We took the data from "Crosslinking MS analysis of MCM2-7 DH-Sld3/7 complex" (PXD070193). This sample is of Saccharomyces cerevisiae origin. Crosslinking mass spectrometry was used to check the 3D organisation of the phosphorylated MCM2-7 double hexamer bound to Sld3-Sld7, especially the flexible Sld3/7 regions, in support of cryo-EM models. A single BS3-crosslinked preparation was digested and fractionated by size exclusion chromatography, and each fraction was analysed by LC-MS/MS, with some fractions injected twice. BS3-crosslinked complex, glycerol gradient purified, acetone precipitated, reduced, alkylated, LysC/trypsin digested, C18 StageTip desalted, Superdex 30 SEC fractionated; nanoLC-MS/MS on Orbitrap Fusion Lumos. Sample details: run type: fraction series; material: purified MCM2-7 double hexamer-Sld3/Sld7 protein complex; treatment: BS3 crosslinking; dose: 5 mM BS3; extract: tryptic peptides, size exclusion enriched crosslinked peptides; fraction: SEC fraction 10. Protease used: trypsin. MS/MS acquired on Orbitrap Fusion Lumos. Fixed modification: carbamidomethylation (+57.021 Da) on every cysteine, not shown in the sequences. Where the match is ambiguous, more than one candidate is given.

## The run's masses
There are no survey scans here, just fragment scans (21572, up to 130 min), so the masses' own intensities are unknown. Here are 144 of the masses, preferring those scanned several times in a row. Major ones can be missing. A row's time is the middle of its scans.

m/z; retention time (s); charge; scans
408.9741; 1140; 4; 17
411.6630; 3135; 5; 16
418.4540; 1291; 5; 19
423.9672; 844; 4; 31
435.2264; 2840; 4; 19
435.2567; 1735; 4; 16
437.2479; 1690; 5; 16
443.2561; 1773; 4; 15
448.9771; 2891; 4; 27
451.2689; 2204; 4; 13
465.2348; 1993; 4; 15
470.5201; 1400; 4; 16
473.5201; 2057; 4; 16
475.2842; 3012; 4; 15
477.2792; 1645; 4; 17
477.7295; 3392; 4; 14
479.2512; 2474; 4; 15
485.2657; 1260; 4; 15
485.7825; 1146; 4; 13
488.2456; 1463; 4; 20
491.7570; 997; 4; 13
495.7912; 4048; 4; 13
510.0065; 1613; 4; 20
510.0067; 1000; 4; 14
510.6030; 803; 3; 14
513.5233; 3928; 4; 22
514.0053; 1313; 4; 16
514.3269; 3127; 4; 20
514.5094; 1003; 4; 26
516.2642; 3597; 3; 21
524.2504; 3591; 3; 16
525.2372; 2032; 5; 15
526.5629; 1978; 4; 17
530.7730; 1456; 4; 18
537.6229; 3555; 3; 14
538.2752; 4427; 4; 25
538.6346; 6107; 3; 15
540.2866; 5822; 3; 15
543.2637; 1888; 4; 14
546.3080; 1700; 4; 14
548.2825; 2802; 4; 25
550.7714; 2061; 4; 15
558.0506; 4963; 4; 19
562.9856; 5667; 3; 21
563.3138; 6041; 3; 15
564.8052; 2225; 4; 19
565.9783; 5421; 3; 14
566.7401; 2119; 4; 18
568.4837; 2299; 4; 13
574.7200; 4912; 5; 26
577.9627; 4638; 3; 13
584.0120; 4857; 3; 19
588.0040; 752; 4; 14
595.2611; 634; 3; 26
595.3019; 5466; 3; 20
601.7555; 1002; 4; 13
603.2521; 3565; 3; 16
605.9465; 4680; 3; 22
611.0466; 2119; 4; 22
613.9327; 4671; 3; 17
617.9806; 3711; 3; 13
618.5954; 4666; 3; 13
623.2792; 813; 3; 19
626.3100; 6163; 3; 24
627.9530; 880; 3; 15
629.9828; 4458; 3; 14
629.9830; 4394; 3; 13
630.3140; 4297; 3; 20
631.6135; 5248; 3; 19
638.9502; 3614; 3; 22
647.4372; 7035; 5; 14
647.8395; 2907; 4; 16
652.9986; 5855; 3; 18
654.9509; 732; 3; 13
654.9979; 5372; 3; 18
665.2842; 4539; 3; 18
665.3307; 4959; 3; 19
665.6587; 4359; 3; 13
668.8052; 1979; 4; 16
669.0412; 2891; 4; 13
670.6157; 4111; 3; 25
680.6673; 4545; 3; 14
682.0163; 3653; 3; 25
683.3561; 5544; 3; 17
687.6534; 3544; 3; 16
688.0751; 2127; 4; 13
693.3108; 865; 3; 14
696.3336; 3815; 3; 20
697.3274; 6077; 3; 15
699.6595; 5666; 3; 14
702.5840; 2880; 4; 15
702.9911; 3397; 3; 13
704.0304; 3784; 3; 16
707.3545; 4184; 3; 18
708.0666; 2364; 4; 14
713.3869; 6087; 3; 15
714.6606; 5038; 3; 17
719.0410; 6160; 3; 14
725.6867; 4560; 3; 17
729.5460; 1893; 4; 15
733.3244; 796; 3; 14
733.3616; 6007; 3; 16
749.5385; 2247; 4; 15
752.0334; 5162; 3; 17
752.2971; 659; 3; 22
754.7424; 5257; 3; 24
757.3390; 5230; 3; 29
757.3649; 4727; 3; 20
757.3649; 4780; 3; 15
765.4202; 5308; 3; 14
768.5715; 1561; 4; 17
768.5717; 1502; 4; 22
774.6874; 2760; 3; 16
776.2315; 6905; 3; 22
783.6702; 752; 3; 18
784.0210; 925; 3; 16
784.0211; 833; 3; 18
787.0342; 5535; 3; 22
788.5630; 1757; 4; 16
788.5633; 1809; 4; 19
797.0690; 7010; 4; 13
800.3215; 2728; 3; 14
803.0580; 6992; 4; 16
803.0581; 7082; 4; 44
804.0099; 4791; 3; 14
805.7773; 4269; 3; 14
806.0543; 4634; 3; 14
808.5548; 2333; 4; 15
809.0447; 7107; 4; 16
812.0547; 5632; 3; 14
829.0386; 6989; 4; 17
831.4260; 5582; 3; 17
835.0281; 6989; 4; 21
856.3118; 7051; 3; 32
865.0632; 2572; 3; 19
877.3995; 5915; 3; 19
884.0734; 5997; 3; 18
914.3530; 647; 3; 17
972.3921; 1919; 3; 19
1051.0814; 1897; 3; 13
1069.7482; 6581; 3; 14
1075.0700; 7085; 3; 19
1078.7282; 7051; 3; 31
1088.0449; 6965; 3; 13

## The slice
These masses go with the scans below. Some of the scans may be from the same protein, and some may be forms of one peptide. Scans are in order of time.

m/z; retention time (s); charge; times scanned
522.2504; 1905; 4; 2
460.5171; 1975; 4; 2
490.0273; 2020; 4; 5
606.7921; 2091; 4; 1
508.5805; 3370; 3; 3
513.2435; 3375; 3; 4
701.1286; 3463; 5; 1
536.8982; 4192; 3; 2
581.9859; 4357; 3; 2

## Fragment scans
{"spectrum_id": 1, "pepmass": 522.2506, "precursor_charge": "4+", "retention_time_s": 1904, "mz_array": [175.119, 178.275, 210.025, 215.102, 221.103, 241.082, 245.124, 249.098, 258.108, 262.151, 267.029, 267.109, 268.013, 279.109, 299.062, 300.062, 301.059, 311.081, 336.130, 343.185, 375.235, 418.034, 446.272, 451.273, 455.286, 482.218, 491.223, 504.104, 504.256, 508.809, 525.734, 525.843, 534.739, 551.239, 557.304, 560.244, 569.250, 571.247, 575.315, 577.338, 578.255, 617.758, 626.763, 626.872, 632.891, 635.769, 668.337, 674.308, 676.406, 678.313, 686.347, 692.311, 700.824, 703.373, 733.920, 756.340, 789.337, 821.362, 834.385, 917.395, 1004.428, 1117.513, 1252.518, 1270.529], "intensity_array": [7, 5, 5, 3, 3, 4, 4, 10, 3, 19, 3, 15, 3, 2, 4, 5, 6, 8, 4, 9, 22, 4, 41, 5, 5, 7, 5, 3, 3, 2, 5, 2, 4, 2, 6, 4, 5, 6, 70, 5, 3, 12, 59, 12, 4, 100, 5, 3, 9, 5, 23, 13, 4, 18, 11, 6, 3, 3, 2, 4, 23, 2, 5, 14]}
Peptide: EHSQDRVESSDIQEALSR
ID confidence: 0.99
Source protein: DNA replication licensing factor MCM4 (MCM4, P30665)
Fragment ions: y1 (175.119); y2 (262.151); y3 (375.235); y4 (446.272); y5 (575.315); y6 (703.373); b2 (267.109); b8^2 (491.223); b9^2 (534.739); b10^2 (578.255); b11 (1270.529); b11^2 (635.769); b12^2 (692.311); b13^2 (756.340); y2-NH3 (245.124); y5-H2O (557.304); y6-NH3 (686.347); y6-H2O^2 (343.185); b2-H2O (249.098); b3-H2O (336.130); b7-H2O (834.385); b8-H2O^2 (482.218); b9-H2O^2 (525.734); b10-H2O^2 (569.250); b11-H2O (1252.518); b11-H2O^2 (626.763); int. QE (258.108)

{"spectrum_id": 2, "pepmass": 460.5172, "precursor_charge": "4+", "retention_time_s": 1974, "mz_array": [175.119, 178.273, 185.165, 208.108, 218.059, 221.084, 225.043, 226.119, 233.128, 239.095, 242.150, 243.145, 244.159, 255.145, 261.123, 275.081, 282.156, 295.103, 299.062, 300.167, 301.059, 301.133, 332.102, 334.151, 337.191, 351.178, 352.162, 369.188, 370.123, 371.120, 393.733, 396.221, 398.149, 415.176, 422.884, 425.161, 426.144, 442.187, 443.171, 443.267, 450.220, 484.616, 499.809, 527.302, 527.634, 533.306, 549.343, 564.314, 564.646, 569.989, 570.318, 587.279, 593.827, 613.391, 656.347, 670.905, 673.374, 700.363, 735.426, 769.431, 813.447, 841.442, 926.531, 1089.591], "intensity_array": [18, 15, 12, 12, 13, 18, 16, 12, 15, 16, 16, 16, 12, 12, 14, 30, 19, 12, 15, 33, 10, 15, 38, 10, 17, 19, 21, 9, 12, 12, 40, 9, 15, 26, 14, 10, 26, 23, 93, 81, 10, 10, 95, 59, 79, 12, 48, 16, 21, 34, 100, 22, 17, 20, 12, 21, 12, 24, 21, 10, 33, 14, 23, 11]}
Peptide: LQQEDKVIVLGEGVRR
ID confidence: 0.99
Source protein: DNA replication licensing factor MCM4 (MCM4, P30665)
Fragment ions: y1 (175.119); y4^2 (244.159); y6 (673.374); y6^2 (337.191); y7^2 (393.733); y8^2 (443.267); y9^2 (499.809); y10^2 (549.343); y11^2 (613.391); y12^2 (670.905); y13^2 (735.426); y14^3 (533.306); b2 (242.150); b7 (841.442); b9^2 (527.302); y5-NH3^2 (300.167); y6-NH3 (656.347); y7-NH3 (769.431); a7 (813.447)

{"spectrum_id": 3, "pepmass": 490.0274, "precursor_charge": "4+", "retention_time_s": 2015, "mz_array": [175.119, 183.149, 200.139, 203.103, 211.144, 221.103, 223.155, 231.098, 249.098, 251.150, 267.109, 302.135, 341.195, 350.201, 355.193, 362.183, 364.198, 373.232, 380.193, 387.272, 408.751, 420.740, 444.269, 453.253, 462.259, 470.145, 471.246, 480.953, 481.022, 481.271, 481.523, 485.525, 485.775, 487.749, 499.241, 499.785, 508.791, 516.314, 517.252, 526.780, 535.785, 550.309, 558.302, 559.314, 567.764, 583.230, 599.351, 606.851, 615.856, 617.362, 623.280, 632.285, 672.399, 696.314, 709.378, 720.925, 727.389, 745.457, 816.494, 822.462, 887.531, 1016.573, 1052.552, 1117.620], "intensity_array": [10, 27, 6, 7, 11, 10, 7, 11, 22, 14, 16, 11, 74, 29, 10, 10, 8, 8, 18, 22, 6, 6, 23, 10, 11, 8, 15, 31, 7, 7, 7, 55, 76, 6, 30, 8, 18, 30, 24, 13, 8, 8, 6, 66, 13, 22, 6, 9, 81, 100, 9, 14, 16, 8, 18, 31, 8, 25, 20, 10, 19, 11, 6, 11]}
Peptide: EHIHPIITEAAKTELVR
ID confidence: 0.99
Source protein: DNA replication licensing factor MCM4 (MCM4, P30665)
Fragment ions: y1 (175.119); y3 (387.272); y4 (516.314); y5 (617.362); y6 (745.457); y6^2 (373.232); y7 (816.494); y7^2 (408.751); y8 (887.531); y8^2 (444.269); y9 (1016.573); y9^2 (508.791); y10 (1117.620); y10^2 (559.314); y11^2 (615.856); y12^2 (672.399); y13^2 (720.925); y13^3 (480.953); b2 (267.109); b3 (380.193); b4 (517.252); b6 (727.389); b6^2 (364.198); b7^2 (420.740); b9^2 (535.785); y5-H2O (599.351); y9-H2O^2 (499.785); y10-H2O^2 (550.309); y11-H2O^2 (606.851); b2-H2O (249.098); b3-H2O (362.183); b4-H2O (499.241); b6-H2O (709.378); b6-H2O^2 (355.193); b7-H2O (822.462); b8-H2O^2 (462.259); b9-H2O (1052.552); b9-H2O^2 (526.780); precursor-H2O^4 (485.525); precursor-NH3^4 (485.775); int. PI-CO (183.149); int. AK (200.139); int. TE-CO (203.103); int. PI (211.144); int. HI-CO (223.155); int. TE (231.098); int. HI (251.150); int. TEA (302.135)

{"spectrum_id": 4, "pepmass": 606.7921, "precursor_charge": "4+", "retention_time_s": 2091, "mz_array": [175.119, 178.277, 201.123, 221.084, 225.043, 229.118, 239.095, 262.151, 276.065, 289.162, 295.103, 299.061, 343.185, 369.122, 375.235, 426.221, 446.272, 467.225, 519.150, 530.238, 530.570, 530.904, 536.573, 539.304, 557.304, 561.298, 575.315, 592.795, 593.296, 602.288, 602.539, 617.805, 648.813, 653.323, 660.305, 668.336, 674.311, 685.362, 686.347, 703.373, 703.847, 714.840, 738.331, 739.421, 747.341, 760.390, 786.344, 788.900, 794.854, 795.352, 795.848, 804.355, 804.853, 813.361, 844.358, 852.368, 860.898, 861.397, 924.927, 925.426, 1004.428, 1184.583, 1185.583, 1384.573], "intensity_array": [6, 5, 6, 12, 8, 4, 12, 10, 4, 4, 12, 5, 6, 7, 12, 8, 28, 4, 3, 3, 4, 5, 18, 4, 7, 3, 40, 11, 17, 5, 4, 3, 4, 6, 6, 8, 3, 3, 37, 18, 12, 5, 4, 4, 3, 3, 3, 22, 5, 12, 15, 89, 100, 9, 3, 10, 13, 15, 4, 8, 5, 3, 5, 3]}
Compared with scan 1, the neutral mass is about 338.17 Da heavier. Shared peaks include scan 1's y1, y2, y3, y4, y5 and y6. Moved by the same mass, divided by the ion's charge: that scan's b8^2 to 660.305 (b11^2 here), b10^2 to 747.341 (b13^2 here), b11^2 to 804.853 (b14^2 here), b12^2 to 861.397 (b15^2 here), b13^2 to 925.426 (b16^2 here).
Peptide: [Gln->pyro-Glu]-QINEHSQDRVESSDIQEALSR
ID confidence: 0.99
Source protein: DNA replication licensing factor MCM4 (MCM4, P30665)
Fragment ions: y1 (175.119); y2 (262.151); y3 (375.235); y4 (446.272); y5 (575.315); y6 (703.373); y11^2 (617.805); b11^2 (660.305); b13^2 (747.341); b14^2 (804.853); b15^2 (861.397); b16^2 (925.426); y5-H2O (557.304); y6-H2O (685.362); y6-NH3 (686.347); y6-H2O^2 (343.185); b13-H2O^2 (738.331); b14-H2O^2 (795.848); precursor-H2O^4 (602.288); precursor-NH3^4 (602.539); int. LS (201.123); int. VE (229.118)

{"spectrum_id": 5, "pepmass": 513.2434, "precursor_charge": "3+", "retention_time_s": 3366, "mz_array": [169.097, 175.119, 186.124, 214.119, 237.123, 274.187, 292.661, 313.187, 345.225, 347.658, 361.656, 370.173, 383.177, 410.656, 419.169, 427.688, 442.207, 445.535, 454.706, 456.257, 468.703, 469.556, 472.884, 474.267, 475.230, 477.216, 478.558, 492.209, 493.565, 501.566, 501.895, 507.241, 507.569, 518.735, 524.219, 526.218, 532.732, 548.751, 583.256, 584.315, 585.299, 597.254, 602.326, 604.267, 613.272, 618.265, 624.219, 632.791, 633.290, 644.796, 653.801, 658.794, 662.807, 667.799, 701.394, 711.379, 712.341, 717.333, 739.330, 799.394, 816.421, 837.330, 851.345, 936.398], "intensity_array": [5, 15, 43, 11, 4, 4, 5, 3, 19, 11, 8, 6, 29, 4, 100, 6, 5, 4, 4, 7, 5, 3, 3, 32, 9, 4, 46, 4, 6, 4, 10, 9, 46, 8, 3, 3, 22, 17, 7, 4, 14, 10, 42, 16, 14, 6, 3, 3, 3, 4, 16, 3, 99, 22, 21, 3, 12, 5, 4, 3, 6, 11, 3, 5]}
Peptide: unassigned

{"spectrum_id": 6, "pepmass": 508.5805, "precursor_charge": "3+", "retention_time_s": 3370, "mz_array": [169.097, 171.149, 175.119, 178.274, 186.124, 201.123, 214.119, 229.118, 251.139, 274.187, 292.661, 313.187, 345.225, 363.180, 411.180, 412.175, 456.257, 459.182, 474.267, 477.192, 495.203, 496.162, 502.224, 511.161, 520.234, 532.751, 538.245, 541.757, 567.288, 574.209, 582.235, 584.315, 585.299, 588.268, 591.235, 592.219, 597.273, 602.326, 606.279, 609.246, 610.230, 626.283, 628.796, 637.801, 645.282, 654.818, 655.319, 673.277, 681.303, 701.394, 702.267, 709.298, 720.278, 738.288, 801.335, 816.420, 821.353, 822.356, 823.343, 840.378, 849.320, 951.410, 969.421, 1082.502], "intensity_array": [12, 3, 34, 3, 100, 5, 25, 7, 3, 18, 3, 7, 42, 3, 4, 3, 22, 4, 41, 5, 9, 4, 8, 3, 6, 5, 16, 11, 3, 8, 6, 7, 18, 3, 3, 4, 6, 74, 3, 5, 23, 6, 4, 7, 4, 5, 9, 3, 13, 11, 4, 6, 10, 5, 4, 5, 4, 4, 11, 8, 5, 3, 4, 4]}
Peptide: NVVELEDVQEAVR with an aluminium ion in place of three protons (+23.958 Da); the site is not settled
ID confidence: 0.90
Source protein: DNA replication licensing factor MCM4 (MCM4, P30665)
Fragment ions: y1 (175.119); y2 (274.187); y3 (345.225); y4 (474.267); y5 (602.326); y6 (701.394); y7 (816.420); y8 (969.421); y9 (1082.502); y9^2 (541.757); y10^2 (606.279); b2 (214.119); b3 (313.187); b7 (823.343); y4-H2O (456.257); y5-H2O (584.315); y5-NH3 (585.299); y5-H2O^2 (292.661); y8-H2O (951.410); y9-H2O^2 (532.751); y10-H2O^2 (597.273); a2 (186.124); int. VE-CO (201.123); int. VE (229.118); int. VELE[Cation:Al] (495.203); int. E[Cation:Al]DVQ (496.162); int. ELE[Cation:Al]D (511.161)

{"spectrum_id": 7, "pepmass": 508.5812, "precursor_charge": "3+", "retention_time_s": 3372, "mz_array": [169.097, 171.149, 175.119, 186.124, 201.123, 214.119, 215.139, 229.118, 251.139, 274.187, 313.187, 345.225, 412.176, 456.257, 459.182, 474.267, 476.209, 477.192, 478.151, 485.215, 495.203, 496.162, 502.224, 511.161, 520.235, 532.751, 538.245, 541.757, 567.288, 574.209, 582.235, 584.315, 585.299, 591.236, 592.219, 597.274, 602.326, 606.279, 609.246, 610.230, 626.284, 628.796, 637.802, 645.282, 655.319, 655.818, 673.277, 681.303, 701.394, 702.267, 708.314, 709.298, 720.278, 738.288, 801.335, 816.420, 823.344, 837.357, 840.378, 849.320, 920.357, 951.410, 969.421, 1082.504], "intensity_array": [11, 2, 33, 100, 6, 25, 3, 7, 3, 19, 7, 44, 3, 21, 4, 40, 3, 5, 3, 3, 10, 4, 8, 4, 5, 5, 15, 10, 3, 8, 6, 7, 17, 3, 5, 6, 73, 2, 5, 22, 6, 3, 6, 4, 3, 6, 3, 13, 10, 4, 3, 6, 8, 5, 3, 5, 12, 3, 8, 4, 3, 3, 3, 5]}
The same precursor as scan 6 and at about the same time. The peaks in common include that scan's y4, y5, y6, y7, y8, y9, y9^2 and y10^2.
Peptide: NVVELEDVQEAVR with an aluminium ion in place of three protons (+23.958 Da) (unlocalised)
ID confidence: 0.90
Source protein: DNA replication licensing factor MCM4 (MCM4, P30665)
Fragment ions: y1 (175.119); y2 (274.187); y3 (345.225); y4 (474.267); y5 (602.326); y6 (701.394); y7 (816.420); y8 (969.421); y8^2 (485.215); y9 (1082.504); y9^2 (541.757); y10^2 (606.279); y11^2 (655.818); b2 (214.119); b3 (313.187); b6 (708.314); b7 (823.344); y4-H2O (456.257); y5-H2O (584.315); y5-NH3 (585.299); y8-H2O (951.410); y8-H2O^2 (476.209); y9-H2O^2 (532.751); y10-H2O^2 (597.274); a2 (186.124); int. VE-CO (201.123); int. VE (229.118); int. VELE[Cation:Al] (495.203); int. E[Cation:Al]DVQ (496.162); int. ELE[Cation:Al]D (511.161)

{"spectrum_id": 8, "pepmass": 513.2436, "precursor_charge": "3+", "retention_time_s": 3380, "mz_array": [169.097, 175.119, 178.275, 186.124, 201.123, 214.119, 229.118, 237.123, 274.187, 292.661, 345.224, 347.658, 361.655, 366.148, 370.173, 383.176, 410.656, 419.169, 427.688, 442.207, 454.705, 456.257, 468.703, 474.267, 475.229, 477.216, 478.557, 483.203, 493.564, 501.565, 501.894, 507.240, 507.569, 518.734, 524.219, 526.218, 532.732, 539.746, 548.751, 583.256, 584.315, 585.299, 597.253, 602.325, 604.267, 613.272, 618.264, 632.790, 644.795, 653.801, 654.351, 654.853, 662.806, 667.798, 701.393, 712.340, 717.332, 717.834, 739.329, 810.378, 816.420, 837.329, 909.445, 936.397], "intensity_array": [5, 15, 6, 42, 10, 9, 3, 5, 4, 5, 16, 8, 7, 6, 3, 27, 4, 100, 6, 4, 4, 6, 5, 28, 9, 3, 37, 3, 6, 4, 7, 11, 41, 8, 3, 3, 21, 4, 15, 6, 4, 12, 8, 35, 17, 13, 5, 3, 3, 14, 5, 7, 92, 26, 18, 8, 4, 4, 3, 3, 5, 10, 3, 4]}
Against scan 7, this peptide measures about 13.99 Da heavier. Shared peaks include that scan's b2, y1, y2, y3, y4, y5 and y6. Shifted by that mass, divided by the ion's charge: that scan's b7 to 837.329, y9^2 to 548.751, y10^2 to 613.272, y11^2 to 662.806.
Peptide: NVVELEDVQEAVR + a calcium ion in place of two protons (+37.947 Da) (site open)
ID confidence: 0.90
Source protein: DNA replication licensing factor MCM4 (MCM4, P30665)
Fragment ions: y1 (175.119); y2 (274.187); y3 (345.224); y4 (474.267); y5 (602.325); y6 (701.393); y7^2 (427.688); y9^2 (548.751); y10^2 (613.272); y11^2 (662.806); y11^3 (442.207); y12^2 (712.340); y12^3 (475.229); b2 (214.119); b7 (837.329); b8 (936.397); y4-H2O (456.257); y5-H2O (584.315); y5-NH3 (585.299); y5-H2O^2 (292.661); y8-H2O^2 (483.203); y9-H2O^2 (539.746); y10-H2O^2 (604.267); y11-H2O^2 (653.801); a2 (186.124); precursor-H2O^3 (507.240); precursor-NH3^3 (507.569); int. VE-CO (201.123); int. VE (229.118)

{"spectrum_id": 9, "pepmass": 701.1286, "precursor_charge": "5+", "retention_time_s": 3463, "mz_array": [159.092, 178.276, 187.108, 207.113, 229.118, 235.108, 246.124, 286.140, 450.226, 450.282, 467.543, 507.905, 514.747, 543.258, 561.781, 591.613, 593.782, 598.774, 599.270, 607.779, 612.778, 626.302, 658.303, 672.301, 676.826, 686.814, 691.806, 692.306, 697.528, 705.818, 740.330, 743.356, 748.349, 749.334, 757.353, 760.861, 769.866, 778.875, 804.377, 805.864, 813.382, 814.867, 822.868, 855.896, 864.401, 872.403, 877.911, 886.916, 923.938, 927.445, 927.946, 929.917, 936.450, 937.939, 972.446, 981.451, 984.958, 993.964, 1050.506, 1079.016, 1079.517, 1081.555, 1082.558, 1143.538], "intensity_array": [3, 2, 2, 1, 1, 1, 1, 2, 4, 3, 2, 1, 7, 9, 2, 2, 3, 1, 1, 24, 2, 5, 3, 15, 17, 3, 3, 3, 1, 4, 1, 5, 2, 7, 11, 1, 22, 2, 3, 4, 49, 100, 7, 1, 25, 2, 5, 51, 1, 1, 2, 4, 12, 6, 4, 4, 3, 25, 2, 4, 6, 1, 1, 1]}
Peptide: no confident match

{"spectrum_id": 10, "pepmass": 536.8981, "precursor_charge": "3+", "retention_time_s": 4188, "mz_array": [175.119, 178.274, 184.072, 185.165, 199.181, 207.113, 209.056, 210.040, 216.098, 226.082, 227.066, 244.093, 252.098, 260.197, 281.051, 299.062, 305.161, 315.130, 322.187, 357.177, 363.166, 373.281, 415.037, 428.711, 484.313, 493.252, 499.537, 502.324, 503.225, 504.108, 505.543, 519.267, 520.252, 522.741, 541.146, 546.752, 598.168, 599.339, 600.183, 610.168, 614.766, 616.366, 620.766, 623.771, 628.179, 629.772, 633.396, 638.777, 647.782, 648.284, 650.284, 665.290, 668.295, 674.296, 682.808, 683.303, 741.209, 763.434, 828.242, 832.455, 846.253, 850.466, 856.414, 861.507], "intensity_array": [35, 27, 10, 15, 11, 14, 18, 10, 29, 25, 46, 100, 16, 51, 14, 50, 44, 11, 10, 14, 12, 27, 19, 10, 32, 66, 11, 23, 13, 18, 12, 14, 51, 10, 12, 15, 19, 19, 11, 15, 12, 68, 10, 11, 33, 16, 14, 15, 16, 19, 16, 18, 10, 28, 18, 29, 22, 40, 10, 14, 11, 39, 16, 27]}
Peptide: DQASDSMSFNELIK with an aluminium ion in place of three protons (+23.958 Da) (unlocalised)
ID confidence: 0.90
Source protein: DNA replication licensing factor MCM4 (MCM4, P30665)
Fragment ions: y2 (260.197); y3 (373.281); y4 (502.324); y5 (616.366); y6 (763.434); y7 (850.466); y11^2 (647.782); y12^2 (683.303); b2 (244.093); b3 (315.130); b5 (541.146); b6 (628.179); b8 (846.253); y4-H2O (484.313); y5-NH3 (599.339); y7-H2O (832.455); y11-H2O^2 (638.777); y12-H2O^2 (674.296); b2-H2O (226.082); b2-NH3 (227.066); b6-H2O (610.168); b7-H2O (741.209); b8-H2O (828.242); a2 (216.098); a6 (600.183); int. NEL (357.177); y11^2 13C (648.284)

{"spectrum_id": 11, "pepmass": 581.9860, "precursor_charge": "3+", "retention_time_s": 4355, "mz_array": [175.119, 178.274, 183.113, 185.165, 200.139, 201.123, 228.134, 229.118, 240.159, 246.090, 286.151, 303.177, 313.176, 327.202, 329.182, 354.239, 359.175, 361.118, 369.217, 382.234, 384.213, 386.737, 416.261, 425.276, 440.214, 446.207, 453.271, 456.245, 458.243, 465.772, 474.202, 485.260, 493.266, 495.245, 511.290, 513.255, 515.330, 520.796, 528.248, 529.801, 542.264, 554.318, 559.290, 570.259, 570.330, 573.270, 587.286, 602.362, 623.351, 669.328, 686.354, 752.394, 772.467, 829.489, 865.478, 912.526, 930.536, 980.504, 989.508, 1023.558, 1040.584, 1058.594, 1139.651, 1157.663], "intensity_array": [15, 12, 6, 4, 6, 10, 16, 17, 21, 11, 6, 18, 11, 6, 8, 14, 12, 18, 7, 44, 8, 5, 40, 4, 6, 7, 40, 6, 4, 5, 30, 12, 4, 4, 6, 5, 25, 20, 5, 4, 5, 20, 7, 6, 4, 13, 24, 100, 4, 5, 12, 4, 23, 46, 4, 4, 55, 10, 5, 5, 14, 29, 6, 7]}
Peptide: IDMNLVQTGK[Acetyl]SVIQR
ID confidence: 0.90
Source protein: DNA replication licensing factor MCM4 (MCM4, P30665)
Fragment ions: y1 (175.119); y2 (303.177); y3 (416.261); y4 (515.330); y5 (602.362); y6 (772.467); y6^2 (386.737); y7 (829.489); y8 (930.536); y8^2 (465.772); y9 (1058.594); y9^2 (529.801); y10 (1157.663); b2 (229.118); b4 (474.202); b5 (587.286); b6 (686.354); y2-NH3 (286.151); y8-H2O (912.526); y9-H2O (1040.584); y9-H2O^2 (520.796); y10-H2O (1139.651); y10-H2O^2 (570.330); b5-NH3 (570.259); b6-NH3 (669.328); a2 (201.123); a4 (446.207); a5 (559.290); int. NL-CO (200.139); int. NL (228.134); int. MN (246.090); int. NLV (327.202); int. VQT (329.182); int. MNL (359.175); int. DMN (361.118); int. MNLV (458.243)

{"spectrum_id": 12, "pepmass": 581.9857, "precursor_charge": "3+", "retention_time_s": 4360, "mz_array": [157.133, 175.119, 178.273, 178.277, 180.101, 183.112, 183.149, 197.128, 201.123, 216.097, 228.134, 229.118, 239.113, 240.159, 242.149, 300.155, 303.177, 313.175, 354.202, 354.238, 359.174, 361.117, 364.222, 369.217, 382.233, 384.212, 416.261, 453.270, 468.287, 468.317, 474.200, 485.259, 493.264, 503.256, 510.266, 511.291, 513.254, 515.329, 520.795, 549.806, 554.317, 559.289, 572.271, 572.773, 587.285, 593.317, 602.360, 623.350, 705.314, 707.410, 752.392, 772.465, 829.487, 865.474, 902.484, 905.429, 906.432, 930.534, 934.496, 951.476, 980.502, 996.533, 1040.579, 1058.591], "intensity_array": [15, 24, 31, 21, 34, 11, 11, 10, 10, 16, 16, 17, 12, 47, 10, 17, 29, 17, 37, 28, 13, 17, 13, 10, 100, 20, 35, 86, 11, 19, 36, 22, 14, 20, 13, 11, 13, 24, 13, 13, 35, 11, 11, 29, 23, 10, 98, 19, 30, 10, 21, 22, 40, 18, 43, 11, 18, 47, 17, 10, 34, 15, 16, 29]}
Same precursor as scan 11 and at about the same time. The peaks in common include that scan's y2, y3, y4, y5, y6, y7, y8 and y9.
Peptide: IDMNLVQTGK[Acetyl]SVIQR
ID confidence: 0.90
Source protein: DNA replication licensing factor MCM4 (MCM4, P30665)
Fragment ions: y1 (175.119); y2 (303.177); y3 (416.261); y4 (515.329); y5 (602.360); y6 (772.465); y7 (829.487); y8 (930.534); y9 (1058.591); b2 (229.118); b4 (474.200); b5 (587.285); y9-H2O (1040.579); y9-H2O^2 (520.795); a2 (201.123); a5 (559.289); int. MNL (359.174); int. DMN (361.117)

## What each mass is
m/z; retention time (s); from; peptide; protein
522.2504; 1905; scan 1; EHSQDRVESSDIQEALSR; MCM4
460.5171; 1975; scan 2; LQQEDKVIVLGEGVRR; MCM4
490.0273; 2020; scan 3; EHIHPIITEAAKTELVR; MCM4
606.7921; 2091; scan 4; [Gln->pyro-Glu]-QINEHSQDRVESSDIQEALSR; MCM4
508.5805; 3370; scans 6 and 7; NVVELEDVQEAVR + an aluminium ion in place of three protons (+23.958 Da) (site open); MCM4
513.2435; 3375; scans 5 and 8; NVVELEDVQEAVR with a calcium ion in place of two protons (+37.947 Da); the site is not settled; MCM4
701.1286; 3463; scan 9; unknown; -
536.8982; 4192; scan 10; DQASDSMSFNELIK plus an aluminium ion in place of three protons (+23.958 Da), site not determined; MCM4
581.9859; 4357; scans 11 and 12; IDMNLVQTGK[Acetyl]SVIQR; MCM4

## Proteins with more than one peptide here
- Scans 1, 2, 3, 4, 6, 7, 8, 10, 11 and 12: 7 peptides of DNA replication licensing factor MCM4 (MCM4, P30665). These scans cover residues 756-772, 815-827, 845-859 and 875-925 of its 933 residues.